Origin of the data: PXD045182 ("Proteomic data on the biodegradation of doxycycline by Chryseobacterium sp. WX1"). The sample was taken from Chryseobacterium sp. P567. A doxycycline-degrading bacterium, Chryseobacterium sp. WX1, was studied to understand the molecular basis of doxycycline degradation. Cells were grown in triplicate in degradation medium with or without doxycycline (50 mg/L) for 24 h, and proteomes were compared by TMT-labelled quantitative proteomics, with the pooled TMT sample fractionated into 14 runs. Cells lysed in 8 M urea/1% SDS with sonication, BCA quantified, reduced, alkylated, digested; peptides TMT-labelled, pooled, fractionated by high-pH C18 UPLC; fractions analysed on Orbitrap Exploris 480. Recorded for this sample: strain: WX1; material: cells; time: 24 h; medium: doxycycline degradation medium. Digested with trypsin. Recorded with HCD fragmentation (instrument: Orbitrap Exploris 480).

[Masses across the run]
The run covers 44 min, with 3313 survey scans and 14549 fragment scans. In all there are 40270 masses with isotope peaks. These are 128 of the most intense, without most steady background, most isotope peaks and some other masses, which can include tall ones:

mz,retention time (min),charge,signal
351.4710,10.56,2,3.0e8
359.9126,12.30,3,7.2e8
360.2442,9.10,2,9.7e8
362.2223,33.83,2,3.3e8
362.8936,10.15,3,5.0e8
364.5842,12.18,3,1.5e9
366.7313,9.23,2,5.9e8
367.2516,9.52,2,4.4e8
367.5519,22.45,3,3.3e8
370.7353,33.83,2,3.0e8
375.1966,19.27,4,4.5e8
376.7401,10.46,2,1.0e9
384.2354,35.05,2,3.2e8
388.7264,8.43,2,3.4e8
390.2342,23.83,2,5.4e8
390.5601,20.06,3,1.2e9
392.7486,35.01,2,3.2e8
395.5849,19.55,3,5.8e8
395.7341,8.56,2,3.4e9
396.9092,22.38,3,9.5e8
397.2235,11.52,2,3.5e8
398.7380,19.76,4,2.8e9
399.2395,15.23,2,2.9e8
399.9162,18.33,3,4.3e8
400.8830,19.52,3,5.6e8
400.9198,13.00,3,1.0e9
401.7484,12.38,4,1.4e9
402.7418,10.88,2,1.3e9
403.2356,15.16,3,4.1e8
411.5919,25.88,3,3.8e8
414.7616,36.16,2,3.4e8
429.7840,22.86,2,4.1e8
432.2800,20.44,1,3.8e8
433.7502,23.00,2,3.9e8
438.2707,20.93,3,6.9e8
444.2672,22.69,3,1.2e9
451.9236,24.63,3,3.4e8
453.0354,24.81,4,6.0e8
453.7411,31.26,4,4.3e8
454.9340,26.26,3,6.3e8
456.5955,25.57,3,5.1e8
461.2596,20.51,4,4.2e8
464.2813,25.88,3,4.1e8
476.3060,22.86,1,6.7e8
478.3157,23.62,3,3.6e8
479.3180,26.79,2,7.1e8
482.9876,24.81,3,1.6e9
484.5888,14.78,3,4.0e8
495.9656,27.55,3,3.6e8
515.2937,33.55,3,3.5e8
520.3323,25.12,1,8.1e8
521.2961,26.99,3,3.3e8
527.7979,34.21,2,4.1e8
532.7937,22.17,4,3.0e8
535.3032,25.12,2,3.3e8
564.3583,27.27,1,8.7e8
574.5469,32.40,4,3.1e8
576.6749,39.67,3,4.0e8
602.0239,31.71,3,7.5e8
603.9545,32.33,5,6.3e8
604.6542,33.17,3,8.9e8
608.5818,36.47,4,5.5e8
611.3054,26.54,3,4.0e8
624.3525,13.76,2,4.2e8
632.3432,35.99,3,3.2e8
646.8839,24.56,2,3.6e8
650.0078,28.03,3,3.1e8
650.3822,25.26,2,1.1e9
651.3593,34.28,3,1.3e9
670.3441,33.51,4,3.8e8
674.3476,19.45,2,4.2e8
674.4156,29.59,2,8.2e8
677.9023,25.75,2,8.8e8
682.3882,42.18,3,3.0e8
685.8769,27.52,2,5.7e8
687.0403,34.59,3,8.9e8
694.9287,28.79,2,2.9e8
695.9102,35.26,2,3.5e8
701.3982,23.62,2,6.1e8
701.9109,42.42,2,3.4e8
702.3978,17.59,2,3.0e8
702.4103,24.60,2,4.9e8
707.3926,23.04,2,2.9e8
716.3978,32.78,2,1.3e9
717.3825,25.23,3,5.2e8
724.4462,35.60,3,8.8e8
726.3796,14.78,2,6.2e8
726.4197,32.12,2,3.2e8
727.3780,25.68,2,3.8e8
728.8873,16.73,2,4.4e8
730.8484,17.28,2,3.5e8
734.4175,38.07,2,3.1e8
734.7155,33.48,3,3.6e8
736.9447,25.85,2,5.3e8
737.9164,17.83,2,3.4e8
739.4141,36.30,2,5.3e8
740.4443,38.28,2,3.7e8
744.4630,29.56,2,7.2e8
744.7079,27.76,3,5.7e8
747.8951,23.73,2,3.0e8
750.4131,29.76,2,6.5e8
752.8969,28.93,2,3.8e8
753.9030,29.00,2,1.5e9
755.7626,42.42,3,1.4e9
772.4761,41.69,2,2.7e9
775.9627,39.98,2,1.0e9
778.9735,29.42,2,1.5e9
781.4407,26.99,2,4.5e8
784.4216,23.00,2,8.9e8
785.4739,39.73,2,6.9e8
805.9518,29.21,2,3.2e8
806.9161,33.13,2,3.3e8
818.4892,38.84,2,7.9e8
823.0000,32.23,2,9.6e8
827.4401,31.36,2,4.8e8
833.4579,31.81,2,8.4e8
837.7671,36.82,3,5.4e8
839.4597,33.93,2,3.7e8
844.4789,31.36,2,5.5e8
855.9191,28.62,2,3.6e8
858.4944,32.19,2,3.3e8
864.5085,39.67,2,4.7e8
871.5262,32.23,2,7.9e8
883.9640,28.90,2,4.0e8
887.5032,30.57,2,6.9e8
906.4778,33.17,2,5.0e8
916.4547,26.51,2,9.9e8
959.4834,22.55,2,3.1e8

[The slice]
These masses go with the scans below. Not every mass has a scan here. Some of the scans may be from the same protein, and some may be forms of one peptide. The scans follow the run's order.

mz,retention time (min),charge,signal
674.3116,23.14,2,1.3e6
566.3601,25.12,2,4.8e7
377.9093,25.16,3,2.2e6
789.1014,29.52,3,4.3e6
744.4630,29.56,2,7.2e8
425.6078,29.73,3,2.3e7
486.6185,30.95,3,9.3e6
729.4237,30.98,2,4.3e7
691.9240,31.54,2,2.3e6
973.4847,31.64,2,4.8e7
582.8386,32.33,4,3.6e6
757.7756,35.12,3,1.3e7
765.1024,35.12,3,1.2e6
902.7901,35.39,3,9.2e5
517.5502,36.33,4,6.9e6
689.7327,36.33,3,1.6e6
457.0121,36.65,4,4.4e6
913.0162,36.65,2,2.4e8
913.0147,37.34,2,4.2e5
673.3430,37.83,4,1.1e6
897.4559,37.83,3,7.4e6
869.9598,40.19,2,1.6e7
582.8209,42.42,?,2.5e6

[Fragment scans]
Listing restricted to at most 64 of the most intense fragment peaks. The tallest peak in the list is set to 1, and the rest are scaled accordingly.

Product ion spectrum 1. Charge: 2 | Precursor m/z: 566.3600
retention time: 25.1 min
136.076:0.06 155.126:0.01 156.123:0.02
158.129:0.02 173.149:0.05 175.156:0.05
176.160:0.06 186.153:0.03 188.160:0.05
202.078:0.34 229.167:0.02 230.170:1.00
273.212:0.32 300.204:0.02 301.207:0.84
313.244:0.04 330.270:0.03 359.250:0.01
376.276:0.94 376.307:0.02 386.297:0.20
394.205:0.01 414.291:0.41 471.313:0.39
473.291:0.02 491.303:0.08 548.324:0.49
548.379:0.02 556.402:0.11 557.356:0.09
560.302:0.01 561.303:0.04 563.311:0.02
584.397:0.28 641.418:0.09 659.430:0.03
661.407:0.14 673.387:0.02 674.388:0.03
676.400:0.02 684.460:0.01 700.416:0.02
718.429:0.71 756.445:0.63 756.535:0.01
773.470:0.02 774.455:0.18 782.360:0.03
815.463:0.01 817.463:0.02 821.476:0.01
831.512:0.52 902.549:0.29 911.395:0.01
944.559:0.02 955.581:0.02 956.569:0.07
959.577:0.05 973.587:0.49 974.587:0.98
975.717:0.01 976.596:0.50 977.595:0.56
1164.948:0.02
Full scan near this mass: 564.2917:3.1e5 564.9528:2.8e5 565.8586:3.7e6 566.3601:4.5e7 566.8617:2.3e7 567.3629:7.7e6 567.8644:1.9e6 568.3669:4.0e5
Match: [TMT6plex]-AIGIGDK[TMT6plex] (prob. 99%)
Source protein: Glutamine--fructose-6-phosphate aminotransferase [isomerizing] (glmS, A0A411DPV4, Chryseobacterium indologenes)
Fragment annotation:
136.076:0.06[n/a] 155.126:0.01[n/a] 156.123:0.02[n/a]
158.129:0.02[n/a] 173.149:0.05[n/a] 175.156:0.05[n/a]
176.160:0.06[n/a] 186.153:0.03[n/a] 188.160:0.05[n/a]
202.078:0.34[n/a] 229.167:0.02[n/a] 230.170:1.00[whole tag]
273.212:0.32[a1] 300.204:0.02[n/a] 301.207:0.84[b1]
313.244:0.04[n/a] 330.270:0.03[n/a] 359.250:0.01[y1-NH3]
376.276:0.94[y1] 376.307:0.02[n/a] 386.297:0.20[a2]
394.205:0.01[n/a] 414.291:0.41[b2] 471.313:0.39[b3]
473.291:0.02[y2-H2O] 491.303:0.08[y2] 548.324:0.49[y3]
548.379:0.02[n/a] 556.402:0.11[a4] 557.356:0.09[precursor-H2O^2]
560.302:0.01[n/a] 561.303:0.04[n/a] 563.311:0.02[n/a]
584.397:0.28[b4] 641.418:0.09[b5] 659.430:0.03[n/a]
661.407:0.14[y4] 673.387:0.02[n/a] 674.388:0.03[n/a]
676.400:0.02[n/a] 684.460:0.01[n/a] 700.416:0.02[y5-H2O]
718.429:0.71[y5] 756.445:0.63[b6] 756.535:0.01[n/a]
773.470:0.02[n/a] 774.455:0.18[n/a] 782.360:0.03[n/a]
815.463:0.01[n/a] 817.463:0.02[n/a] 821.476:0.01[n/a]
831.512:0.52[y6] 902.549:0.29[n/a] 911.395:0.01[n/a]
944.559:0.02[n/a] 955.581:0.02[n/a] 956.569:0.07[n/a]
959.577:0.05[n/a] 973.587:0.49[n/a] 974.587:0.98[n/a]
975.717:0.01[n/a] 976.596:0.50[n/a] 977.595:0.56[n/a]
1164.948:0.02[n/a]

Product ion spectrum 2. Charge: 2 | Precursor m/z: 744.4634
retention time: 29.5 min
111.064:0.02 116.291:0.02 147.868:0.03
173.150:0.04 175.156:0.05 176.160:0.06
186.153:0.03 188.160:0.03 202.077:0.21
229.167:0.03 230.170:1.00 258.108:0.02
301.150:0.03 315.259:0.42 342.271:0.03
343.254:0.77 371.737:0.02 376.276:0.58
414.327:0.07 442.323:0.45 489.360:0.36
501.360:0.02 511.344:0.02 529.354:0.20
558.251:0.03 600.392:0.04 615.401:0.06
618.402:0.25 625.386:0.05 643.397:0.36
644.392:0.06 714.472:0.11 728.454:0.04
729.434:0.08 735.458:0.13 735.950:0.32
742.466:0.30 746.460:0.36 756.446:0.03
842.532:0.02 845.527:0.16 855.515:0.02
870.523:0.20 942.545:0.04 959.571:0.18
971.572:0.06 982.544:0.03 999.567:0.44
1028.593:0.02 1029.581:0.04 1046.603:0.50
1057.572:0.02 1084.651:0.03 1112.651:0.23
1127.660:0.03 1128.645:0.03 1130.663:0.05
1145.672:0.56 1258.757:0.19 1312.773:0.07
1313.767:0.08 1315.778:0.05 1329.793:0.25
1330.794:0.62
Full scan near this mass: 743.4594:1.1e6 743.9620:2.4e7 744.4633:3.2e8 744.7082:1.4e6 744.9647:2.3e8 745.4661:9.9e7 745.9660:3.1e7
Match: [TMT6plex]-IVSNVQEIK[TMT6plex] (prob. 99%)
Source protein: Glutamine--fructose-6-phosphate aminotransferase [isomerizing] (glmS, A0A411DPV4, Chryseobacterium indologenes)
Fragment annotation:
111.064:0.02[n/a] 116.291:0.02[n/a] 147.868:0.03[n/a]
173.150:0.04[n/a] 175.156:0.05[n/a] 176.160:0.06[n/a]
186.153:0.03[n/a] 188.160:0.03[n/a] 202.077:0.21[n/a]
229.167:0.03[n/a] 230.170:1.00[whole tag] 258.108:0.02[internal QE]
301.150:0.03[internal VSN] 315.259:0.42[a1] 342.271:0.03[n/a]
343.254:0.77[b1] 371.737:0.02[n/a] 376.276:0.58[y1]
414.327:0.07[a2] 442.323:0.45[b2] 489.360:0.36[y2]
501.360:0.02[a3] 511.344:0.02[b3-H2O] 529.354:0.20[b3]
558.251:0.03[n/a] 600.392:0.04[y3-H2O] 615.401:0.06[a4]
618.402:0.25[y3] 625.386:0.05[b4-H2O] 643.397:0.36[b4]
644.392:0.06[n/a] 714.472:0.11[a5] 728.454:0.04[y4-H2O]
729.434:0.08[y4-NH3] 735.458:0.13[precursor-H2O^2] 735.950:0.32[precursor-NH3^2]
742.466:0.30[b5] 746.460:0.36[y4] 756.446:0.03[n/a]
842.532:0.02[a6] 845.527:0.16[y5] 855.515:0.02[n/a]
870.523:0.20[b6] 942.545:0.04[y6-NH3] 959.571:0.18[y6]
971.572:0.06[a7] 982.544:0.03[b7-NH3] 999.567:0.44[b7]
1028.593:0.02[y7-H2O] 1029.581:0.04[y7-NH3] 1046.603:0.50[y7]
1057.572:0.02[n/a] 1084.651:0.03[a8] 1112.651:0.23[b8]
1127.660:0.03[y8-H2O] 1128.645:0.03[y8-NH3] 1130.663:0.05[n/a]
1145.672:0.56[y8] 1258.757:0.19[n/a] 1312.773:0.07[n/a]
1313.767:0.08[n/a] 1315.778:0.05[n/a] 1329.793:0.25[n/a]
1330.794:0.62[n/a]

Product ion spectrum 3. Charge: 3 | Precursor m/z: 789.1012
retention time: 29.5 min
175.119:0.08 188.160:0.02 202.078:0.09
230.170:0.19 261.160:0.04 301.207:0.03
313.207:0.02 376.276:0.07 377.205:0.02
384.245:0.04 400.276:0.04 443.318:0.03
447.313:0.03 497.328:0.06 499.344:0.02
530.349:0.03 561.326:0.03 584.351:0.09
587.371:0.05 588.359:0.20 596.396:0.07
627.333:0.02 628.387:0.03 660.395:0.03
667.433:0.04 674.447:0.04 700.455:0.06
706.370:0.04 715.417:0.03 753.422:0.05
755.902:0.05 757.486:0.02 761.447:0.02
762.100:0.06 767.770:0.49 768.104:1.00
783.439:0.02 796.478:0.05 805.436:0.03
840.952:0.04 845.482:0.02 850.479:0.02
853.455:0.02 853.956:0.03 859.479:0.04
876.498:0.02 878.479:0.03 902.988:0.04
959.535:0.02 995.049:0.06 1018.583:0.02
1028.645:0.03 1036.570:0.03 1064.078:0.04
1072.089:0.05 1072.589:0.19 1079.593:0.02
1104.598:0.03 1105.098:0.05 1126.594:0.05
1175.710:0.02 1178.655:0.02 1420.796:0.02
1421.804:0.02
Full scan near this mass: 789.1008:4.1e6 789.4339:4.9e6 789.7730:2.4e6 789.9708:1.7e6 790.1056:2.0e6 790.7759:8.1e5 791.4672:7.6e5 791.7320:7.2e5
Match: [TMT6plex]-M[Oxidation]AIVAENTDFSK[TMT6plex]PVNVR (prob. 99%)
Source protein: GTP cyclohydrolase-2 (ribA, A0A411DSF4, Chryseobacterium indologenes)
Fragment annotation:
175.119:0.08[y1] 188.160:0.02[n/a] 202.078:0.09[n/a]
230.170:0.19[whole tag] 261.160:0.04[n/a] 301.207:0.03[n/a]
313.207:0.02[n/a] 376.276:0.07[n/a] 377.205:0.02[b1]
384.245:0.04[b2-CH4SO] 400.276:0.04[n/a] 443.318:0.03[n/a]
447.313:0.03[n/a] 497.328:0.06[b3-CH4SO] 499.344:0.02[n/a]
530.349:0.03[n/a] 561.326:0.03[b3] 584.351:0.09[y5]
587.371:0.05[n/a] 588.359:0.20[y8^2] 596.396:0.07[b4-CH4SO]
627.333:0.02[n/a] 628.387:0.03[n/a] 660.395:0.03[b4]
667.433:0.04[b5-CH4SO] 674.447:0.04[n/a] 700.455:0.06[n/a]
706.370:0.04[n/a] 715.417:0.03[n/a] 753.422:0.05[y11^2]
755.902:0.05[n/a] 757.486:0.02[n/a] 761.447:0.02[n/a]
762.100:0.06[n/a] 767.770:0.49[precursor-CH4SO^3] 768.104:1.00[precursor-CH4SO^3 iso1]
783.439:0.02[n/a] 796.478:0.05[b6-CH4SO] 805.436:0.03[n/a]
840.952:0.04[n/a] 845.482:0.02[n/a] 850.479:0.02[n/a]
853.455:0.02[y13^2] 853.956:0.03[y13^2 iso1] 859.479:0.04[n/a]
876.498:0.02[n/a] 878.479:0.03[n/a] 902.988:0.04[y14^2]
959.535:0.02[y15^2] 995.049:0.06[y16^2] 1018.583:0.02[n/a]
1028.645:0.03[y7] 1036.570:0.03[n/a] 1064.078:0.04[n/a]
1072.089:0.05[n/a] 1072.589:0.19[n/a] 1079.593:0.02[n/a]
1104.598:0.03[n/a] 1105.098:0.05[n/a] 1126.594:0.05[b9-CH4SO]
1175.710:0.02[y8] 1178.655:0.02[n/a] 1420.796:0.02[n/a]
1421.804:0.02[n/a]

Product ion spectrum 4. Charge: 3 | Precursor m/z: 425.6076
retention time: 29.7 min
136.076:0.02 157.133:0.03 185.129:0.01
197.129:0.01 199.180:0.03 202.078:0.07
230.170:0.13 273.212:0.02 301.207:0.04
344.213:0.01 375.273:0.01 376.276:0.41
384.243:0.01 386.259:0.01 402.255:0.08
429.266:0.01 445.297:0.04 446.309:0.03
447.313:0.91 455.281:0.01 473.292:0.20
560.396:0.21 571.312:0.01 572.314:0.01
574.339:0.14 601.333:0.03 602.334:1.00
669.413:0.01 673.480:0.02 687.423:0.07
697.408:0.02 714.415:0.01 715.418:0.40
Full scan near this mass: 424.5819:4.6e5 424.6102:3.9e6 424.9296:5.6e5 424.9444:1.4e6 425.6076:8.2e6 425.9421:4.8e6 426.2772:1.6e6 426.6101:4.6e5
Match: [TMT6plex]-ATAELLAK[TMT6plex] (prob. 99%)
Source protein: SDR family NAD(P)-dependent oxidoreductase (EU348_19190, A0A411DS69, Chryseobacterium indologenes)
Fragment annotation:
136.076:0.02[n/a] 157.133:0.03[internal LA-CO] 185.129:0.01[internal LA]
197.129:0.01[n/a] 199.180:0.03[n/a] 202.078:0.07[n/a]
230.170:0.13[whole tag] 273.212:0.02[a1] 301.207:0.04[b1]
344.213:0.01[n/a] 375.273:0.01[n/a] 376.276:0.41[y1]
384.243:0.01[b2-H2O] 386.259:0.01[n/a] 402.255:0.08[b2]
429.266:0.01[n/a] 445.297:0.04[a3] 446.309:0.03[n/a]
447.313:0.91[y2] 455.281:0.01[b3-H2O] 473.292:0.20[b3]
560.396:0.21[y3] 571.312:0.01[n/a] 572.314:0.01[n/a]
574.339:0.14[a4] 601.333:0.03[n/a] 602.334:1.00[b4]
669.413:0.01[n/a] 673.480:0.02[y4] 687.423:0.07[a5]
697.408:0.02[b5-H2O] 714.415:0.01[n/a] 715.418:0.40[b5]

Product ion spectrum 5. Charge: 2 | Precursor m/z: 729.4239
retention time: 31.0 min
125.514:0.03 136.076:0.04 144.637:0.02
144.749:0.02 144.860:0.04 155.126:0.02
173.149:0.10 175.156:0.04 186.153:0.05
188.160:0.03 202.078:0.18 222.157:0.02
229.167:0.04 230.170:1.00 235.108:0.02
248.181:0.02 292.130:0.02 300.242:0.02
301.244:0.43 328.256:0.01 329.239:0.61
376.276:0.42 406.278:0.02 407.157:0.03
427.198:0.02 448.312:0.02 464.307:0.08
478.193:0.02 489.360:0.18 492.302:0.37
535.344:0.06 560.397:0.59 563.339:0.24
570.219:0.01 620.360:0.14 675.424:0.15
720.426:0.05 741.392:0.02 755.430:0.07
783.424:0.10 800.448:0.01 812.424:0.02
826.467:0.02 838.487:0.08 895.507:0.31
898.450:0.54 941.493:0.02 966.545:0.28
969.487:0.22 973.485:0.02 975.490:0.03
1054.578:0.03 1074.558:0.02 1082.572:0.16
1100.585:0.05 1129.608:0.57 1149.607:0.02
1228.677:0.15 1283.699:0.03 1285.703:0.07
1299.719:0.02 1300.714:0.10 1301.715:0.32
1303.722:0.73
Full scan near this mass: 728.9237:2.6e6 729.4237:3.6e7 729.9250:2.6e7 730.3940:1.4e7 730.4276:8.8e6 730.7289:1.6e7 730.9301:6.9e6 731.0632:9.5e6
Match: [TMT6plex]-VYAGYDALK[TMT6plex] (prob. 99%)
Source protein: SDR family NAD(P)-dependent oxidoreductase (EU348_19190, A0A411DS69, Chryseobacterium indologenes)
Fragment annotation:
125.514:0.03[n/a] 136.076:0.04[imm Y] 144.637:0.02[n/a]
144.749:0.02[n/a] 144.860:0.04[n/a] 155.126:0.02[n/a]
173.149:0.10[n/a] 175.156:0.04[n/a] 186.153:0.05[n/a]
188.160:0.03[n/a] 202.078:0.18[n/a] 222.157:0.02[n/a]
229.167:0.04[n/a] 230.170:1.00[whole tag] 235.108:0.02[internal YA]
248.181:0.02[n/a] 292.130:0.02[internal YAG] 300.242:0.02[n/a]
301.244:0.43[a1] 328.256:0.01[n/a] 329.239:0.61[b1]
376.276:0.42[y1] 406.278:0.02[n/a] 407.157:0.03[internal AGYD]
427.198:0.02[n/a] 448.312:0.02[n/a] 464.307:0.08[a2]
478.193:0.02[n/a] 489.360:0.18[y2] 492.302:0.37[b2]
535.344:0.06[a3] 560.397:0.59[y3] 563.339:0.24[b3]
570.219:0.01[n/a] 620.360:0.14[b4] 675.424:0.15[y4]
720.426:0.05[n/a] 741.392:0.02[n/a] 755.430:0.07[a5]
783.424:0.10[b5] 800.448:0.01[n/a] 812.424:0.02[n/a]
826.467:0.02[n/a] 838.487:0.08[y5] 895.507:0.31[y6]
898.450:0.54[b6] 941.493:0.02[a7] 966.545:0.28[y7]
969.487:0.22[b7] 973.485:0.02[n/a] 975.490:0.03[n/a]
1054.578:0.03[a8] 1074.558:0.02[n/a] 1082.572:0.16[b8]
1100.585:0.05[n/a] 1129.608:0.57[y8] 1149.607:0.02[n/a]
1228.677:0.15[n/a] 1283.699:0.03[n/a] 1285.703:0.07[n/a]
1299.719:0.02[n/a] 1300.714:0.10[n/a] 1301.715:0.32[n/a]
1303.722:0.73[n/a]

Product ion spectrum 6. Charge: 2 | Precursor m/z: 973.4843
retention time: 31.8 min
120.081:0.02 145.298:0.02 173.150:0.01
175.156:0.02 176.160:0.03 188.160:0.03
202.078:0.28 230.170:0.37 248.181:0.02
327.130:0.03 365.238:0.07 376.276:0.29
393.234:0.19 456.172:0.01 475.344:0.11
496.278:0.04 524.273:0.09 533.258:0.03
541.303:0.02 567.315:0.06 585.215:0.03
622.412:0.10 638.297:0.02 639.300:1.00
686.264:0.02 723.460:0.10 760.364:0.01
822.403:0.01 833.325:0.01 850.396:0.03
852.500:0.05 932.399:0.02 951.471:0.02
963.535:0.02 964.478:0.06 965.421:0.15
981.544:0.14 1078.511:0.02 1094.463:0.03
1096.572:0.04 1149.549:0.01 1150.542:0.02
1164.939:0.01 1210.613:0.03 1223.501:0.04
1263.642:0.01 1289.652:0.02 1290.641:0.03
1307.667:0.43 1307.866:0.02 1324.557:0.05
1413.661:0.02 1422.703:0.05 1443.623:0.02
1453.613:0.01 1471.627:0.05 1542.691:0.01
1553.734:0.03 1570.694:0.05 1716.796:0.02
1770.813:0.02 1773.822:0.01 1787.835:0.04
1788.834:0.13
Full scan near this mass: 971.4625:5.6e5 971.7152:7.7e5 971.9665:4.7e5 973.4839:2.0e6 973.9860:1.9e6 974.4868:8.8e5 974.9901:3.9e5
Match: [TMT6plex]-YMDPNDEETFVK[TMT6plex] (prob. 99%)
Source protein: Leucine--tRNA ligase (leuS, A0A411DI35, Chryseobacterium indologenes)
Fragment annotation:
120.081:0.02[imm F] 145.298:0.02[n/a] 173.150:0.01[n/a]
175.156:0.02[n/a] 176.160:0.03[n/a] 188.160:0.03[n/a]
202.078:0.28[n/a] 230.170:0.37[whole tag] 248.181:0.02[n/a]
327.130:0.03[internal DPN] 365.238:0.07[a1] 376.276:0.29[y1]
393.234:0.19[b1] 456.172:0.01[internal PNDE] 475.344:0.11[y2]
496.278:0.04[a2] 524.273:0.09[b2] 533.258:0.03[n/a]
541.303:0.02[n/a] 567.315:0.06[n/a] 585.215:0.03[internal PNDEE]
622.412:0.10[y3] 638.297:0.02[n/a] 639.300:1.00[b3]
686.264:0.02[internal PNDEET] 723.460:0.10[y4] 760.364:0.01[n/a]
822.403:0.01[a5] 833.325:0.01[n/a] 850.396:0.03[b5]
852.500:0.05[y5] 932.399:0.02[n/a] 951.471:0.02[n/a]
963.535:0.02[y6-H2O] 964.478:0.06[precursor-H2O^2] 965.421:0.15[b6]
981.544:0.14[y6] 1078.511:0.02[n/a] 1094.463:0.03[b7]
1096.572:0.04[y7] 1149.549:0.01[n/a] 1150.542:0.02[n/a]
1164.939:0.01[n/a] 1210.613:0.03[y8] 1223.501:0.04[b8]
1263.642:0.01[n/a] 1289.652:0.02[y9-H2O] 1290.641:0.03[y9-NH3]
1307.667:0.43[y9] 1307.866:0.02[n/a] 1324.557:0.05[b9]
1413.661:0.02[n/a] 1422.703:0.05[y10] 1443.623:0.02[a10]
1453.613:0.01[b10-H2O] 1471.627:0.05[b10] 1542.691:0.01[a11]
1553.734:0.03[y11] 1570.694:0.05[b11] 1716.796:0.02[n/a]
1770.813:0.02[n/a] 1773.822:0.01[n/a] 1787.835:0.04[n/a]
1788.834:0.13[n/a]

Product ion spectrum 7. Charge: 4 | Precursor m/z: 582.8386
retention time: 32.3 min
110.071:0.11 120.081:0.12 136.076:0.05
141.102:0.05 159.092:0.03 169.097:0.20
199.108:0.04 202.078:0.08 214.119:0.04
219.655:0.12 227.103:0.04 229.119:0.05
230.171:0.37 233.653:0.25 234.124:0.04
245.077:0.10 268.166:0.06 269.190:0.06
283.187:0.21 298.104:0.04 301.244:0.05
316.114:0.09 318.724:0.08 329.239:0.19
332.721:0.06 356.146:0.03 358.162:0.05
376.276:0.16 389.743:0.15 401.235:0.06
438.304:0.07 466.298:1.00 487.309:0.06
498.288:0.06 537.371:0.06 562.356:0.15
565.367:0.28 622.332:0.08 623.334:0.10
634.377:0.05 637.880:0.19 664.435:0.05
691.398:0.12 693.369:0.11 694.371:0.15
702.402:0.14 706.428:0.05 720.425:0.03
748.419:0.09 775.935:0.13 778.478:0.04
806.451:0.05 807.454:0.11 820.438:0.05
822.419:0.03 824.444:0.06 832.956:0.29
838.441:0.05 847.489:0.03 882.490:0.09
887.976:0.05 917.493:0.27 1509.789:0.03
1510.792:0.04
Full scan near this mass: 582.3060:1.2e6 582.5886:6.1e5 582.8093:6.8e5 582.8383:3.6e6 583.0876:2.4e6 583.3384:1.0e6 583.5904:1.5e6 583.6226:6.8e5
Match: [TMT6plex]-VHVVNFEK[TMT6plex]PEEWK[TMT6plex] (prob. 99%)
Source protein: Semialdehyde dehydrogenase (EU348_11340, A0A411DMZ3, Chryseobacterium indologenes)
Fragment annotation:
110.071:0.11[imm H] 120.081:0.12[imm F] 136.076:0.05[n/a]
141.102:0.05[n/a] 159.092:0.03[imm W] 169.097:0.20[n/a]
199.108:0.04[internal PE-CO] 202.078:0.08[n/a] 214.119:0.04[internal VN]
219.655:0.12[n/a] 227.103:0.04[internal PE] 229.119:0.05[n/a]
230.171:0.37[whole tag] 233.653:0.25[b2^2] 234.124:0.04[n/a]
245.077:0.10[n/a] 268.166:0.06[n/a] 269.190:0.06[n/a]
283.187:0.21[b3^2] 298.104:0.04[n/a] 301.244:0.05[a1]
316.114:0.09[n/a] 318.724:0.08[n/a] 329.239:0.19[b1]
332.721:0.06[b4^2] 356.146:0.03[internal PEE] 358.162:0.05[n/a]
376.276:0.16[y1] 389.743:0.15[b5^2] 401.235:0.06[n/a]
438.304:0.07[a2] 466.298:1.00[b2] 487.309:0.06[internal EK[TMT6plex]]
498.288:0.06[n/a] 537.371:0.06[a3] 562.356:0.15[y2]
565.367:0.28[b3] 622.332:0.08[n/a] 623.334:0.10[n/a]
634.377:0.05[internal FEK[TMT6plex]] 637.880:0.19[y6^2] 664.435:0.05[b4]
691.398:0.12[y3] 693.369:0.11[n/a] 694.371:0.15[n/a]
702.402:0.14[y7^2] 706.428:0.05[b8^2] 720.425:0.03[n/a]
748.419:0.09[internal NFEK[TMT6plex]] 775.935:0.13[y8^2] 778.478:0.04[b5]
806.451:0.05[n/a] 807.454:0.11[n/a] 820.438:0.05[y4]
822.419:0.03[n/a] 824.444:0.06[y9-NH3^2] 832.956:0.29[y9^2]
838.441:0.05[n/a] 847.489:0.03[n/a] 882.490:0.09[y10^2]
887.976:0.05[n/a] 917.493:0.27[y5] 1509.789:0.03[n/a]
1510.792:0.04[n/a]

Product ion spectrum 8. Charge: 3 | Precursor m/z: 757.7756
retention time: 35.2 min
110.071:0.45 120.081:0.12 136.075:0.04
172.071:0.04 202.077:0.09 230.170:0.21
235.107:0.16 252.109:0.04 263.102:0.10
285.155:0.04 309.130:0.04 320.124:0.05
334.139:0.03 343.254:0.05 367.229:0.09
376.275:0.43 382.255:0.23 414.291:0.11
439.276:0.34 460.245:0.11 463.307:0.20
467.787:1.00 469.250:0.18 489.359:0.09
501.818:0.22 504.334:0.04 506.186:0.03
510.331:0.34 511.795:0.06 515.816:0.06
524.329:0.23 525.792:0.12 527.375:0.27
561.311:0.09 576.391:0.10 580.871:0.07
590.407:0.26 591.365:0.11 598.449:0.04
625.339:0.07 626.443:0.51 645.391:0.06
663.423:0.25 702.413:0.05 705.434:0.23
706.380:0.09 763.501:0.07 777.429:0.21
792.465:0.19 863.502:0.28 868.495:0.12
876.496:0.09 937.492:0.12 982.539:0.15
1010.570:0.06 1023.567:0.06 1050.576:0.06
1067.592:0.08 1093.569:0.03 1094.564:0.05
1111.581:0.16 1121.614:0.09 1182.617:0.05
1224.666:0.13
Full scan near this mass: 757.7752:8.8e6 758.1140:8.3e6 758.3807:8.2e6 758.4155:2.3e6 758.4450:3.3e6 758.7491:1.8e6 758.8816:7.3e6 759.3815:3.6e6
Match: [TMT6plex]-IAIVHNGIIENYDTIK[TMT6plex] (prob. 65%) or [TMT6plex]-IALVHNGIIENYDTIK[TMT6plex] (prob. 35%)
The sequence fits with Ile and with Leu.
Source protein: Glutamine--fructose-6-phosphate aminotransferase [isomerizing] (glmS, A0A411DPV4, Chryseobacterium indologenes)
Fragment annotation for the leading candidate:
110.071:0.45[imm H] 120.081:0.12[n/a] 136.075:0.04[imm Y]
172.071:0.04[internal NG] 202.077:0.09[n/a] 230.170:0.21[whole tag]
235.107:0.16[n/a] 252.109:0.04[internal HN] 263.102:0.10[n/a]
285.155:0.04[internal NGI] 309.130:0.04[internal HNG] 320.124:0.05[n/a]
334.139:0.03[n/a] 343.254:0.05[b1] 367.229:0.09[n/a]
376.275:0.43[y1] 382.255:0.23[b5^2] 414.291:0.11[b2]
439.276:0.34[b6^2] 460.245:0.11[n/a] 463.307:0.20[n/a]
467.787:1.00[b7^2] 469.250:0.18[n/a] 489.359:0.09[y2]
501.818:0.22[n/a] 504.334:0.04[n/a] 506.186:0.03[n/a]
510.331:0.34[n/a] 511.795:0.06[n/a] 515.816:0.06[b8-NH3^2]
524.329:0.23[b8^2] 525.792:0.12[n/a] 527.375:0.27[b3]
561.311:0.09[n/a] 576.391:0.10[n/a] 580.871:0.07[b9^2]
590.407:0.26[y3] 591.365:0.11[n/a] 598.449:0.04[a4]
625.339:0.07[n/a] 626.443:0.51[b4] 645.391:0.06[b10^2]
663.423:0.25[n/a] 702.413:0.05[b11^2] 705.434:0.23[y4]
706.380:0.09[n/a] 763.501:0.07[b5] 777.429:0.21[n/a]
792.465:0.19[n/a] 863.502:0.28[n/a] 868.495:0.12[y5]
876.496:0.09[n/a] 937.492:0.12[n/a] 982.539:0.15[y6]
1010.570:0.06[n/a] 1023.567:0.06[n/a] 1050.576:0.06[n/a]
1067.592:0.08[n/a] 1093.569:0.03[y7-H2O] 1094.564:0.05[y7-NH3]
1111.581:0.16[y7] 1121.614:0.09[n/a] 1182.617:0.05[n/a]
1224.666:0.13[y8]
Apparently also in the isolation window: [TMT6plex]-HPLTDSGLAQFVADSQK[TMT6plex]/3 at m/z 758.08, with y2 504.334, y3 591.365, y5 777.429, y6 876.496, b7 937.492, y7 1023.567, b8 1050.576, b9 1121.614

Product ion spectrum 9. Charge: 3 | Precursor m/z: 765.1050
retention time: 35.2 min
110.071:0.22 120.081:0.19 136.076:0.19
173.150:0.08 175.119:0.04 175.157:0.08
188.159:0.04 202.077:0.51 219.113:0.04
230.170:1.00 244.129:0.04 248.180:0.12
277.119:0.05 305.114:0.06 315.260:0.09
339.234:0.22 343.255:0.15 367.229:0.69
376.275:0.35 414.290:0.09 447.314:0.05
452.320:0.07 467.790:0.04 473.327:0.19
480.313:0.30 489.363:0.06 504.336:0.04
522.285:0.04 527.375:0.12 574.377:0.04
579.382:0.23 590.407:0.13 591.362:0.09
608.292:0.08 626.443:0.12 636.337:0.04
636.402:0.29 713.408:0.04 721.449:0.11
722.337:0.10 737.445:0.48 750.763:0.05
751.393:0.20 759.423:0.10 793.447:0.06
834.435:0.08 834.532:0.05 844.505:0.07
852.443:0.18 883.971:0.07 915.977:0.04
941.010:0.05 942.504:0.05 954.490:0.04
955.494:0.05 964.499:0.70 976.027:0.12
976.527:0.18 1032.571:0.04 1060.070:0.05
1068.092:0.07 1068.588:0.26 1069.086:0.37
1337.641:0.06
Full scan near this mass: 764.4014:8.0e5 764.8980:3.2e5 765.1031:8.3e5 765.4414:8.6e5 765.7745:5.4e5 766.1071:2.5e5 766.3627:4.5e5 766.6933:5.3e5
Match: [TMT6plex]-IAIVHNGIIENYDTIK[TMT6plex] with a sodium ion in place of a proton (+21.982 Da) (unlocalised) (prob. 65%) or [TMT6plex]-IALVHNGIIENYDTIK[TMT6plex] plus a sodium ion in place of a proton (+21.982 Da), site not determined (prob. 25%)
The sequence fits with Ile and with Leu.
Source protein: Glutamine--fructose-6-phosphate aminotransferase [isomerizing] (glmS, A0A411DPV4, Chryseobacterium indologenes)
Fragment annotation for the leading candidate:
110.071:0.22[imm H] 120.081:0.19[n/a] 136.076:0.19[imm Y]
173.150:0.08[n/a] 175.119:0.04[n/a] 175.157:0.08[n/a]
188.159:0.04[n/a] 202.077:0.51[n/a] 219.113:0.04[n/a]
230.170:1.00[whole tag] 244.129:0.04[n/a] 248.180:0.12[n/a]
277.119:0.05[n/a] 305.114:0.06[n/a] 315.260:0.09[a1]
339.234:0.22[n/a] 343.255:0.15[b1] 367.229:0.69[n/a]
376.275:0.35[y1] 414.290:0.09[b2] 447.314:0.05[n/a]
452.320:0.07[n/a] 467.790:0.04[b7^2] 473.327:0.19[n/a]
480.313:0.30[n/a] 489.363:0.06[y2] 504.336:0.04[n/a]
522.285:0.04[n/a] 527.375:0.12[b3] 574.377:0.04[n/a]
579.382:0.23[n/a] 590.407:0.13[y3] 591.362:0.09[n/a]
608.292:0.08[n/a] 626.443:0.12[b4] 636.337:0.04[n/a]
636.402:0.29[n/a] 713.408:0.04[b11^2] 721.449:0.11[n/a]
722.337:0.10[n/a] 737.445:0.48[n/a] 750.763:0.05[n/a]
751.393:0.20[n/a] 759.423:0.10[precursor-NH3^3] 793.447:0.06[n/a]
834.435:0.08[y12^2] 834.532:0.05[n/a] 844.505:0.07[n/a]
852.443:0.18[b13^2] 883.971:0.07[y13^2] 915.977:0.04[n/a]
941.010:0.05[n/a] 942.504:0.05[n/a] 954.490:0.04[n/a]
955.494:0.05[n/a] 964.499:0.70[n/a] 976.027:0.12[y15^2]
976.527:0.18[y15^2 iso1] 1032.571:0.04[n/a] 1060.070:0.05[n/a]
1068.092:0.07[n/a] 1068.588:0.26[n/a] 1069.086:0.37[n/a]
1337.641:0.06[n/a]

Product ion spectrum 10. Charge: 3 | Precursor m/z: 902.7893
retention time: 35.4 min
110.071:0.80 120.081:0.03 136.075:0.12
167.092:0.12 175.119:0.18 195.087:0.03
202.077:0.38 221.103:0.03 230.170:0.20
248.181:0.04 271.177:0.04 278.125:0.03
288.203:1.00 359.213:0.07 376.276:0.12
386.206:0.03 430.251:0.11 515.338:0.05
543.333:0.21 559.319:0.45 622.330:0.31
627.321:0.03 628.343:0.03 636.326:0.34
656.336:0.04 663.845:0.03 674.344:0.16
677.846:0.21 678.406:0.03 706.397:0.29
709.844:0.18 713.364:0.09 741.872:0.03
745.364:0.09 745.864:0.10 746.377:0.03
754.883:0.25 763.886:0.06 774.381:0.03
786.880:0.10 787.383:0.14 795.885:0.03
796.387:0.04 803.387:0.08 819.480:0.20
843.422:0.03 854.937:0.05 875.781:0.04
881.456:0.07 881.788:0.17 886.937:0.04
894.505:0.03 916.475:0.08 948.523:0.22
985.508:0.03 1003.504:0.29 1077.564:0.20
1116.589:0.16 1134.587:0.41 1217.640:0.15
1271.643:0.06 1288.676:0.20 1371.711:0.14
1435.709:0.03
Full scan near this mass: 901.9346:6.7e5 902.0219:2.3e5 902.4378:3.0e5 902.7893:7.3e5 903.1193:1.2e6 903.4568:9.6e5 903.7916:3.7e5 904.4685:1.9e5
Match: [TMT6plex]-EAIYLEEGHM[Oxidation]ATISLEN[Deamidated]GVDIR (prob. 99%)
Source protein: Glutamine--fructose-6-phosphate aminotransferase [isomerizing] (glmS, A0A411DPV4, Chryseobacterium indologenes)
Fragment annotation:
110.071:0.80[imm H] 120.081:0.03[n/a] 136.075:0.12[imm Y]
167.092:0.12[internal GH-CO] 175.119:0.18[y1] 195.087:0.03[internal GH]
202.077:0.38[n/a] 221.103:0.03[n/a] 230.170:0.20[whole tag]
248.181:0.04[n/a] 271.177:0.04[y2-NH3] 278.125:0.03[n/a]
288.203:1.00[y2] 359.213:0.07[b1] 376.276:0.12[n/a]
386.206:0.03[y3-NH3] 430.251:0.11[b2] 515.338:0.05[a3]
543.333:0.21[b3] 559.319:0.45[y5] 622.330:0.31[n/a]
627.321:0.03[b9-H2O^2] 628.343:0.03[n/a] 636.326:0.34[b9^2]
656.336:0.04[y6-H2O] 663.845:0.03[n/a] 674.344:0.16[y6]
677.846:0.21[n/a] 678.406:0.03[a4] 706.397:0.29[b4]
709.844:0.18[b10^2] 713.364:0.09[n/a] 741.872:0.03[n/a]
745.364:0.09[b11^2] 745.864:0.10[b11^2 iso1] 746.377:0.03[n/a]
754.883:0.25[y14-CH4SO^2] 763.886:0.06[n/a] 774.381:0.03[n/a]
786.880:0.10[y14^2] 787.383:0.14[y14^2 iso1] 795.885:0.03[b12^2]
796.387:0.04[b12^2 iso1] 803.387:0.08[y7] 819.480:0.20[b5]
843.422:0.03[b13-H2O^2] 854.937:0.05[n/a] 875.781:0.04[n/a]
881.456:0.07[precursor-CH4SO^3] 881.788:0.17[precursor-CH4SO^3 iso1] 886.937:0.04[b14-H2O^2]
894.505:0.03[n/a] 916.475:0.08[y8] 948.523:0.22[b6]
985.508:0.03[n/a] 1003.504:0.29[y9] 1077.564:0.20[b7]
1116.589:0.16[y10] 1134.587:0.41[b8] 1217.640:0.15[y11]
1271.643:0.06[b9] 1288.676:0.20[y12] 1371.711:0.14[y13-CH4SO]
1435.709:0.03[y13]

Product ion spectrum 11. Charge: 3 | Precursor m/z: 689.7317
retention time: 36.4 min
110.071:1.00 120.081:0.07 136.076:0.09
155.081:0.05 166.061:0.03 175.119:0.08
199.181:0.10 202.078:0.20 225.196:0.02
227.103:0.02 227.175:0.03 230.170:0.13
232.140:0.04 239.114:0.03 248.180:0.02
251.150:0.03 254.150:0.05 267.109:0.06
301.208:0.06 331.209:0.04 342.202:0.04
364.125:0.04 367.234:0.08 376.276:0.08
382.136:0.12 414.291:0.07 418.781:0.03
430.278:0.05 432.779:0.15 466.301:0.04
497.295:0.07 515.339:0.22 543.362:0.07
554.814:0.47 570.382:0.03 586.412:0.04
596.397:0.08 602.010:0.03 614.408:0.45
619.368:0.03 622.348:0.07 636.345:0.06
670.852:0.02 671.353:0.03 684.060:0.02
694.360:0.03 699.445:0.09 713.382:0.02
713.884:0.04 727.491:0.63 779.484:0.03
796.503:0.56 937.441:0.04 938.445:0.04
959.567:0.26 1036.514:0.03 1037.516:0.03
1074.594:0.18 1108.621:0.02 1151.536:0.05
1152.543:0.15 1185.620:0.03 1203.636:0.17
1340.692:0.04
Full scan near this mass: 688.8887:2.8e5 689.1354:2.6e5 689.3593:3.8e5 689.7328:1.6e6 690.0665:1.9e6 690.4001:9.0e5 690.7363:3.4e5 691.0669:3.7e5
Match: [TMT6plex]-AITVLHEDYPGVLVVGR (prob. 99%)
Source protein: Glutamine--fructose-6-phosphate aminotransferase [isomerizing] (glmS, A0A411DPV4, Chryseobacterium indologenes)
Fragment annotation:
110.071:1.00[imm H] 120.081:0.07[n/a] 136.076:0.09[imm Y]
155.081:0.05[internal PG] 166.061:0.03[n/a] 175.119:0.08[y1]
199.181:0.10[n/a] 202.078:0.20[n/a] 225.196:0.02[n/a]
227.103:0.02[n/a] 227.175:0.03[n/a] 230.170:0.13[whole tag]
232.140:0.04[y2] 239.114:0.03[internal HE-CO] 248.180:0.02[n/a]
251.150:0.03[internal LH] 254.150:0.05[internal PGV] 267.109:0.06[internal HE]
301.208:0.06[b1] 331.209:0.04[y3] 342.202:0.04[n/a]
364.125:0.04[internal HED-H2O] 367.234:0.08[internal PGVL] 376.276:0.08[n/a]
382.136:0.12[internal HED] 414.291:0.07[b2] 418.781:0.03[n/a]
430.278:0.05[y4] 432.779:0.15[b6^2] 466.301:0.04[internal PGVLV]
497.295:0.07[b7^2] 515.339:0.22[b3] 543.362:0.07[y5]
554.814:0.47[b8^2] 570.382:0.03[n/a] 586.412:0.04[a4]
596.397:0.08[b4-H2O] 602.010:0.03[n/a] 614.408:0.45[b4]
619.368:0.03[n/a] 622.348:0.07[n/a] 636.345:0.06[b9^2]
670.852:0.02[y12^2] 671.353:0.03[y12^2 iso1] 684.060:0.02[precursor-NH3^3]
694.360:0.03[n/a] 699.445:0.09[y7] 713.382:0.02[b11^2]
713.884:0.04[b11^2 iso1] 727.491:0.63[b5] 779.484:0.03[y8-NH3]
796.503:0.56[y8] 937.441:0.04[n/a] 938.445:0.04[n/a]
959.567:0.26[y9] 1036.514:0.03[n/a] 1037.516:0.03[n/a]
1074.594:0.18[y10] 1108.621:0.02[b8] 1151.536:0.05[n/a]
1152.543:0.15[n/a] 1185.620:0.03[y11-H2O] 1203.636:0.17[y11]
1340.692:0.04[y12]

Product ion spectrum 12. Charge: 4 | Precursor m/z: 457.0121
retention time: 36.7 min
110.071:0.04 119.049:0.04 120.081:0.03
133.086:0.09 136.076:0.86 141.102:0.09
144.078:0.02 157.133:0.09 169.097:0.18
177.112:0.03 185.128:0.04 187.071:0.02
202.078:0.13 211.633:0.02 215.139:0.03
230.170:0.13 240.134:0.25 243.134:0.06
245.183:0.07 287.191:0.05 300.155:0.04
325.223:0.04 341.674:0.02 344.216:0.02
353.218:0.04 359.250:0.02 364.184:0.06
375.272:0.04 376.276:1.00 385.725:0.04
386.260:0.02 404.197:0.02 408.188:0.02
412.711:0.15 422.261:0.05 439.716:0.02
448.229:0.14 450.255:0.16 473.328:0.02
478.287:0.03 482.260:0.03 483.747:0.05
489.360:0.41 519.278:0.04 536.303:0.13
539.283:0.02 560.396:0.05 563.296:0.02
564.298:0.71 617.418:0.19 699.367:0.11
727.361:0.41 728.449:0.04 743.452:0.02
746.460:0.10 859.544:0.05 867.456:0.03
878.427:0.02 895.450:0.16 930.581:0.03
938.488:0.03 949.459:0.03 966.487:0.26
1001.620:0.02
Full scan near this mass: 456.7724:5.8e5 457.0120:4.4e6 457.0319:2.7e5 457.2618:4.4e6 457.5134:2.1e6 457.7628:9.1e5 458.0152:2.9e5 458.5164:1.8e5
Match: [TMT6plex]-GYNYPAALEGALK[TMT6plex] (prob. 99%)
Source protein: Glutamine--fructose-6-phosphate aminotransferase [isomerizing] (glmS, A0A411DPV4, Chryseobacterium indologenes)
Fragment annotation:
110.071:0.04[n/a] 119.049:0.04[n/a] 120.081:0.03[n/a]
133.086:0.09[n/a] 136.076:0.86[imm Y] 141.102:0.09[internal PA-CO]
144.078:0.02[n/a] 157.133:0.09[internal AL-CO] 169.097:0.18[internal PA]
177.112:0.03[n/a] 185.128:0.04[internal AL] 187.071:0.02[internal EG]
202.078:0.13[n/a] 211.633:0.02[n/a] 215.139:0.03[internal LE-CO]
230.170:0.13[whole tag] 240.134:0.25[internal PAA] 243.134:0.06[internal LE]
245.183:0.07[y2^2] 287.191:0.05[b1] 300.155:0.04[internal LEG]
325.223:0.04[n/a] 341.674:0.02[n/a] 344.216:0.02[n/a]
353.218:0.04[internal PAAL] 359.250:0.02[y1-NH3] 364.184:0.06[n/a]
375.272:0.04[n/a] 376.276:1.00[y1] 385.725:0.04[n/a]
386.260:0.02[n/a] 404.197:0.02[n/a] 408.188:0.02[n/a]
412.711:0.15[n/a] 422.261:0.05[a2] 439.716:0.02[n/a]
448.229:0.14[n/a] 450.255:0.16[b2] 473.328:0.02[n/a]
478.287:0.03[n/a] 482.260:0.03[internal PAALE] 483.747:0.05[n/a]
489.360:0.41[y2] 519.278:0.04[n/a] 536.303:0.13[a3]
539.283:0.02[internal PAALEG] 560.396:0.05[y3] 563.296:0.02[n/a]
564.298:0.71[b3] 617.418:0.19[y4] 699.367:0.11[a4]
727.361:0.41[b4] 728.449:0.04[y5-H2O] 743.452:0.02[n/a]
746.460:0.10[y5] 859.544:0.05[y6] 867.456:0.03[a6]
878.427:0.02[b6-NH3] 895.450:0.16[b6] 930.581:0.03[y7]
938.488:0.03[a7] 949.459:0.03[b7-NH3] 966.487:0.26[b7]
1001.620:0.02[y8]

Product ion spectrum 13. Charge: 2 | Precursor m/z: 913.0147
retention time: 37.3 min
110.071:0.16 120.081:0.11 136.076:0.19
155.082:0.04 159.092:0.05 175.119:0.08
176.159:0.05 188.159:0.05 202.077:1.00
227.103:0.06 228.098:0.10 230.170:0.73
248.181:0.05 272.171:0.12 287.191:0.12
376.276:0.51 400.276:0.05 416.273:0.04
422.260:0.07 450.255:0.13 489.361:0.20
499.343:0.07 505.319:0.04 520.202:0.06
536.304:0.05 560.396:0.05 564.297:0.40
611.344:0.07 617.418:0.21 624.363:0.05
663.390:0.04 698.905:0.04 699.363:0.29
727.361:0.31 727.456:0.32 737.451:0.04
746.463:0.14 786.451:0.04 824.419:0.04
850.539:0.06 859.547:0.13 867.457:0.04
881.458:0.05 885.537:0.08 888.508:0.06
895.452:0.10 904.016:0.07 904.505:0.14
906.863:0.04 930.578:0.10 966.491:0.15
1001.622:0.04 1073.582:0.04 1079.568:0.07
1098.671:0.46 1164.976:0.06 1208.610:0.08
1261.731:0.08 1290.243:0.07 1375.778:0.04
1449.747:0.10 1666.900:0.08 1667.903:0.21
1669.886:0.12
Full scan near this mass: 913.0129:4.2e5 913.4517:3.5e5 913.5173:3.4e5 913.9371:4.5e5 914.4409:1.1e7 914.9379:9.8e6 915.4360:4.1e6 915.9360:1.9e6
Same neutral mass as scan 12, in a different charge state. Recurring here: scan 12's y1, y2, y3, y4, y5, y6, y7 and y8.
Match: [TMT6plex]-GYNYPAALEGALK[TMT6plex] (prob. 99%)
Source protein: Glutamine--fructose-6-phosphate aminotransferase [isomerizing] (glmS, A0A411DPV4, Chryseobacterium indologenes)
Fragment annotation:
110.071:0.16[n/a] 120.081:0.11[n/a] 136.076:0.19[imm Y]
155.082:0.04[n/a] 159.092:0.05[n/a] 175.119:0.08[n/a]
176.159:0.05[n/a] 188.159:0.05[n/a] 202.077:1.00[n/a]
227.103:0.06[n/a] 228.098:0.10[n/a] 230.170:0.73[whole tag]
248.181:0.05[n/a] 272.171:0.12[n/a] 287.191:0.12[b1]
376.276:0.51[y1] 400.276:0.05[n/a] 416.273:0.04[n/a]
422.260:0.07[a2] 450.255:0.13[b2] 489.361:0.20[y2]
499.343:0.07[n/a] 505.319:0.04[n/a] 520.202:0.06[n/a]
536.304:0.05[a3] 560.396:0.05[y3] 564.297:0.40[b3]
611.344:0.07[n/a] 617.418:0.21[y4] 624.363:0.05[n/a]
663.390:0.04[n/a] 698.905:0.04[n/a] 699.363:0.29[a4]
727.361:0.31[b4] 727.456:0.32[n/a] 737.451:0.04[n/a]
746.463:0.14[y5] 786.451:0.04[n/a] 824.419:0.04[b5]
850.539:0.06[n/a] 859.547:0.13[y6] 867.457:0.04[a6]
881.458:0.05[n/a] 885.537:0.08[n/a] 888.508:0.06[n/a]
895.452:0.10[b6] 904.016:0.07[precursor-H2O^2] 904.505:0.14[precursor-NH3^2]
906.863:0.04[n/a] 930.578:0.10[y7] 966.491:0.15[b7]
1001.622:0.04[y8] 1073.582:0.04[n/a] 1079.568:0.07[b8]
1098.671:0.46[y9] 1164.976:0.06[n/a] 1208.610:0.08[b9]
1261.731:0.08[y10] 1290.243:0.07[n/a] 1375.778:0.04[y11]
1449.747:0.10[b12] 1666.900:0.08[n/a] 1667.903:0.21[n/a]
1669.886:0.12[n/a]

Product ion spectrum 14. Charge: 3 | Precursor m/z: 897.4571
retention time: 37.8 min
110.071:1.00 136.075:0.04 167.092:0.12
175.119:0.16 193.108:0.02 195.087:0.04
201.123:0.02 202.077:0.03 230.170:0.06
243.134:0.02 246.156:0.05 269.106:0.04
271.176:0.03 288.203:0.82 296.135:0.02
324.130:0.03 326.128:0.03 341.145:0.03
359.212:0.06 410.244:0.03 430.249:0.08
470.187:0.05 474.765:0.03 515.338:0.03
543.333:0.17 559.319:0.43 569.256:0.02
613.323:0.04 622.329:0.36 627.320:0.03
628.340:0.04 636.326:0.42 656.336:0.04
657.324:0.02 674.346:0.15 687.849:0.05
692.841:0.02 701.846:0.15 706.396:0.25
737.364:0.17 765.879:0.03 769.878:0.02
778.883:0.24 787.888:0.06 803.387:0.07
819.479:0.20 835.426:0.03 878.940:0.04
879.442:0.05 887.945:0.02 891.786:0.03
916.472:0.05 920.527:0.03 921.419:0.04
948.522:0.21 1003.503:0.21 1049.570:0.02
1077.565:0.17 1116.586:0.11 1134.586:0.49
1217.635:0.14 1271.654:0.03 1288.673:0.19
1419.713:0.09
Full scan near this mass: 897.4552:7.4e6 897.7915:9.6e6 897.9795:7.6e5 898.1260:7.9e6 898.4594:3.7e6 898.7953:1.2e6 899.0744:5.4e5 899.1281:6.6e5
Compared with scan 10, the neutral mass is about 16.00 Da lighter. The peaks in common include scan 10's y5, y6, y7, y8, y9, y10, y11 and y12. Shifted by that mass, divided by the ion's charge: that scan's b10^2 to 701.846, b11^2 to 737.364, b12^2 to 787.888, y13 to 1419.713, y14^2 to 778.883.
Match: [TMT6plex]-EAIYLEEGHMATISLEN[Deamidated]GVDIR (prob. 99%)
Source protein: Glutamine--fructose-6-phosphate aminotransferase [isomerizing] (glmS, A0A411DPV4, Chryseobacterium indologenes)
Fragment annotation:
110.071:1.00[imm H] 136.075:0.04[imm Y] 167.092:0.12[internal GH-CO]
175.119:0.16[y1] 193.108:0.02[n/a] 195.087:0.04[internal GH]
201.123:0.02[internal IS] 202.077:0.03[n/a] 230.170:0.06[whole tag]
243.134:0.02[internal LE] 246.156:0.05[n/a] 269.106:0.04[internal HM]
271.176:0.03[y2-NH3] 288.203:0.82[y2] 296.135:0.02[n/a]
324.130:0.03[internal EGH] 326.128:0.03[internal GHM] 341.145:0.03[n/a]
359.212:0.06[b1] 410.244:0.03[n/a] 430.249:0.08[b2]
470.187:0.05[n/a] 474.765:0.03[n/a] 515.338:0.03[a3]
543.333:0.17[b3] 559.319:0.43[y5] 569.256:0.02[n/a]
613.323:0.04[n/a] 622.329:0.36[n/a] 627.320:0.03[b9-H2O^2]
628.340:0.04[n/a] 636.326:0.42[b9^2] 656.336:0.04[y6-H2O]
657.324:0.02[y6-NH3] 674.346:0.15[y6] 687.849:0.05[n/a]
692.841:0.02[b10-H2O^2] 701.846:0.15[b10^2] 706.396:0.25[b4]
737.364:0.17[b11^2] 765.879:0.03[n/a] 769.878:0.02[y14-H2O^2]
778.883:0.24[y14^2] 787.888:0.06[b12^2] 803.387:0.07[y7]
819.479:0.20[b5] 835.426:0.03[b13-H2O^2] 878.940:0.04[b14-H2O^2]
879.442:0.05[b14-H2O^2 iso1] 887.945:0.02[b14^2] 891.786:0.03[precursor-NH3^3]
916.472:0.05[y8] 920.527:0.03[a6] 921.419:0.04[n/a]
948.522:0.21[b6] 1003.503:0.21[y9] 1049.570:0.02[a7]
1077.565:0.17[b7] 1116.586:0.11[y10] 1134.586:0.49[b8]
1217.635:0.14[y11] 1271.654:0.03[b9] 1288.673:0.19[y12]
1419.713:0.09[y13]

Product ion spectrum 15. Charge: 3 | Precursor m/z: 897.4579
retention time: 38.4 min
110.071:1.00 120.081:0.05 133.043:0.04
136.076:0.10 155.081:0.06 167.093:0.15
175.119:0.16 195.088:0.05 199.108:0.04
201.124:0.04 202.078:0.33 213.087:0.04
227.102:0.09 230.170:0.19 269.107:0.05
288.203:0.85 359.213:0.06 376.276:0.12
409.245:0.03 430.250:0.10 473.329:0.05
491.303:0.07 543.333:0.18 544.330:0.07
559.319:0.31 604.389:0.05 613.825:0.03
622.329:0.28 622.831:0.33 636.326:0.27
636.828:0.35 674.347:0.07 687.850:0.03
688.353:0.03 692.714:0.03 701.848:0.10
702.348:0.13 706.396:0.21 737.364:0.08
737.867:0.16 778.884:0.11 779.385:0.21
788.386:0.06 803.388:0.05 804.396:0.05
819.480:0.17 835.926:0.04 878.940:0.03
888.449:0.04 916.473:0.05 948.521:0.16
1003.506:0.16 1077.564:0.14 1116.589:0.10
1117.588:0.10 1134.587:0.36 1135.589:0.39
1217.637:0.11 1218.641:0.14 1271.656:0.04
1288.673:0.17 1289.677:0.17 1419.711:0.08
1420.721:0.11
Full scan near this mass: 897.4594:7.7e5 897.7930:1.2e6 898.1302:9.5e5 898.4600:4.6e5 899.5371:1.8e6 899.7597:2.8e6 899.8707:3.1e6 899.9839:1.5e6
The same precursor as scan 14. Shared peaks include that scan's y7, y8, y9, y10, y11, y12, y13 and y14^2.
Match: [TMT6plex]-EAIYLEEGHMATISLEN[Deamidated]GVDIR (prob. 99%)
Source protein: Glutamine--fructose-6-phosphate aminotransferase [isomerizing] (glmS, A0A411DPV4, Chryseobacterium indologenes)
Fragment annotation:
110.071:1.00[imm H] 120.081:0.05[n/a] 133.043:0.04[n/a]
136.076:0.10[imm Y] 155.081:0.06[n/a] 167.093:0.15[internal GH-CO]
175.119:0.16[y1] 195.088:0.05[internal GH] 199.108:0.04[n/a]
201.124:0.04[internal IS] 202.078:0.33[n/a] 213.087:0.04[n/a]
227.102:0.09[n/a] 230.170:0.19[whole tag] 269.107:0.05[internal HM]
288.203:0.85[y2] 359.213:0.06[b1] 376.276:0.12[n/a]
409.245:0.03[n/a] 430.250:0.10[b2] 473.329:0.05[n/a]
491.303:0.07[n/a] 543.333:0.18[b3] 544.330:0.07[n/a]
559.319:0.31[y5] 604.389:0.05[n/a] 613.825:0.03[n/a]
622.329:0.28[n/a] 622.831:0.33[n/a] 636.326:0.27[b9^2]
636.828:0.35[b9^2 iso1] 674.347:0.07[y6] 687.850:0.03[n/a]
688.353:0.03[n/a] 692.714:0.03[n/a] 701.848:0.10[b10^2]
702.348:0.13[b10^2 iso1] 706.396:0.21[b4] 737.364:0.08[b11^2]
737.867:0.16[n/a] 778.884:0.11[y14^2] 779.385:0.21[n/a]
788.386:0.06[n/a] 803.388:0.05[y7] 804.396:0.05[y7 iso1]
819.480:0.17[b5] 835.926:0.04[n/a] 878.940:0.03[b14-H2O^2]
888.449:0.04[n/a] 916.473:0.05[y8] 948.521:0.16[b6]
1003.506:0.16[y9] 1077.564:0.14[b7] 1116.589:0.10[y10]
1117.588:0.10[y10 iso1] 1134.587:0.36[b8] 1135.589:0.39[b8 iso1]
1217.637:0.11[y11] 1218.641:0.14[y11 iso1] 1271.656:0.04[b9]
1288.673:0.17[y12] 1289.677:0.17[y12 iso1] 1419.711:0.08[y13]
1420.721:0.11[y13 iso1]

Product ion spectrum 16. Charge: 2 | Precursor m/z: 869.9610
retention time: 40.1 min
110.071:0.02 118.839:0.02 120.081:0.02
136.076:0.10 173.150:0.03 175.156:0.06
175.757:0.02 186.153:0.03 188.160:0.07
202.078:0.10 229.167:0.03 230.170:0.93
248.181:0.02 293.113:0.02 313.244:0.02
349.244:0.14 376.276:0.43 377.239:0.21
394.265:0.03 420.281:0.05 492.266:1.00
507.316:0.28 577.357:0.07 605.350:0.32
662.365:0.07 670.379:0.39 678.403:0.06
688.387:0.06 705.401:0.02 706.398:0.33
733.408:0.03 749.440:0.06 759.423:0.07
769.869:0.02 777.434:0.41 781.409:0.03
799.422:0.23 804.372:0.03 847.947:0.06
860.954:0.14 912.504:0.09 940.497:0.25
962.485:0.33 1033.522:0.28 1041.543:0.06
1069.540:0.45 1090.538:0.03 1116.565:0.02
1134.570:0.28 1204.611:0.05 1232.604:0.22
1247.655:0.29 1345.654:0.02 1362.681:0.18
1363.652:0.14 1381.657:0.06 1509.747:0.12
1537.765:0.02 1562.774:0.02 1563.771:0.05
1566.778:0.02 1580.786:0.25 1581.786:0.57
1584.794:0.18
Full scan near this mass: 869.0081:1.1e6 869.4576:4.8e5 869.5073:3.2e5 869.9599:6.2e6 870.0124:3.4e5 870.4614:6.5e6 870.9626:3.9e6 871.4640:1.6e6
Match: [TMT6plex]-FDLTAYEYMK[TMT6plex] (prob. 99%)
Source protein: 5'-nucleotidase SurE (surE, A0A411DS38, Chryseobacterium indologenes)
Fragment annotation:
110.071:0.02[n/a] 118.839:0.02[n/a] 120.081:0.02[imm F]
136.076:0.10[imm Y] 173.150:0.03[n/a] 175.156:0.06[n/a]
175.757:0.02[n/a] 186.153:0.03[n/a] 188.160:0.07[n/a]
202.078:0.10[n/a] 229.167:0.03[n/a] 230.170:0.93[whole tag]
248.181:0.02[n/a] 293.113:0.02[internal YE] 313.244:0.02[n/a]
349.244:0.14[a1] 376.276:0.43[y1] 377.239:0.21[b1]
394.265:0.03[n/a] 420.281:0.05[n/a] 492.266:1.00[b2]
507.316:0.28[y2] 577.357:0.07[a3] 605.350:0.32[b3]
662.365:0.07[n/a] 670.379:0.39[y3] 678.403:0.06[a4]
688.387:0.06[b4-H2O] 705.401:0.02[n/a] 706.398:0.33[b4]
733.408:0.03[n/a] 749.440:0.06[a5] 759.423:0.07[b5-H2O]
769.869:0.02[n/a] 777.434:0.41[b5] 781.409:0.03[y4-H2O]
799.422:0.23[y4] 804.372:0.03[n/a] 847.947:0.06[n/a]
860.954:0.14[precursor-H2O^2] 912.504:0.09[a6] 940.497:0.25[b6]
962.485:0.33[y5] 1033.522:0.28[y6] 1041.543:0.06[a7]
1069.540:0.45[b7] 1090.538:0.03[n/a] 1116.565:0.02[y7-H2O]
1134.570:0.28[y7] 1204.611:0.05[a8] 1232.604:0.22[b8]
1247.655:0.29[y8] 1345.654:0.02[n/a] 1362.681:0.18[y9]
1363.652:0.14[b9] 1381.657:0.06[n/a] 1509.747:0.12[n/a]
1537.765:0.02[n/a] 1562.774:0.02[n/a] 1563.771:0.05[n/a]
1566.778:0.02[n/a] 1580.786:0.25[n/a] 1581.786:0.57[n/a]
1584.794:0.18[n/a]

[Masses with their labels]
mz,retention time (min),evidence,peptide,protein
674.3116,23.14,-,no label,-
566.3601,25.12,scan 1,[TMT6plex]-AIGIGDK[TMT6plex],glmS
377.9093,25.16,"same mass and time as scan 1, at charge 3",[TMT6plex]-AIGIGDK[TMT6plex],glmS
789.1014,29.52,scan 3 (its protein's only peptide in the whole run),[TMT6plex]-M[Oxidation]AIVAENTDFSK[TMT6plex]PVNVR,ribA (rests on one peptide)
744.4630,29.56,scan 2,[TMT6plex]-IVSNVQEIK[TMT6plex],glmS
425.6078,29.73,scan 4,[TMT6plex]-ATAELLAK[TMT6plex],SDR family NAD(P)-dependent oxidoreductase (A0A411DS69)
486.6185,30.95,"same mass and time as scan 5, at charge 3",[TMT6plex]-VYAGYDALK[TMT6plex],SDR family NAD(P)-dependent oxidoreductase (A0A411DS69)
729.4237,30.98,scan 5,[TMT6plex]-VYAGYDALK[TMT6plex],SDR family NAD(P)-dependent oxidoreductase (A0A411DS69)
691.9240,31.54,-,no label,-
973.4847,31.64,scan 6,[TMT6plex]-YMDPNDEETFVK[TMT6plex],leuS
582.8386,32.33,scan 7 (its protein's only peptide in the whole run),[TMT6plex]-VHVVNFEK[TMT6plex]PEEWK[TMT6plex],Semialdehyde dehydrogenase (A0A411DMZ3) (rests on one peptide)
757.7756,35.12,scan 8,[TMT6plex]-IAIVHNGIIENYDTIK[TMT6plex] (I or L uncertain),glmS
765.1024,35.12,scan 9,"[TMT6plex]-IAIVHNGIIENYDTIK[TMT6plex] and a sodium ion in place of a proton (+21.982 Da), position not fixed by the fragments (I or L uncertain)",glmS
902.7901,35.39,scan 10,[TMT6plex]-EAIYLEEGHM[Oxidation]ATISLEN[Deamidated]GVDIR,glmS
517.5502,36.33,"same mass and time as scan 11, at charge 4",[TMT6plex]-AITVLHEDYPGVLVVGR,glmS
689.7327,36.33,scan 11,[TMT6plex]-AITVLHEDYPGVLVVGR,glmS
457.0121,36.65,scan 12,[TMT6plex]-GYNYPAALEGALK[TMT6plex],glmS
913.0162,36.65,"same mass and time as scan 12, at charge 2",[TMT6plex]-GYNYPAALEGALK[TMT6plex],glmS
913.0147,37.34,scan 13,[TMT6plex]-GYNYPAALEGALK[TMT6plex],glmS
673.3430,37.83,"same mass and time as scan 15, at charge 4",[TMT6plex]-EAIYLEEGHMATISLEN[Deamidated]GVDIR,glmS
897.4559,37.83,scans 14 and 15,[TMT6plex]-EAIYLEEGHMATISLEN[Deamidated]GVDIR,glmS
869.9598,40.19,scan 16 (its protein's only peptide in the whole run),[TMT6plex]-FDLTAYEYMK[TMT6plex],surE (rests on one peptide)
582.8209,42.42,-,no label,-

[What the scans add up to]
- Scans 1, 2, 8, 9, 10, 11, 12, 13, 14 and 15: 6 peptides of Glutamine--fructose-6-phosphate aminotransferase [isomerizing] (glmS, A0A411DPV4, Chryseobacterium indologenes). These scans cover residues 96-111, 162-178, 184-190, 207-228, 482-494 and 538-546 of its 617 residues.
- Scans 4 and 5: 2 peptides of SDR family NAD(P)-dependent oxidoreductase (EU348_19190, A0A411DS69, Chryseobacterium indologenes). These scans cover residues 16-23 and 202-210 of its 249 residues.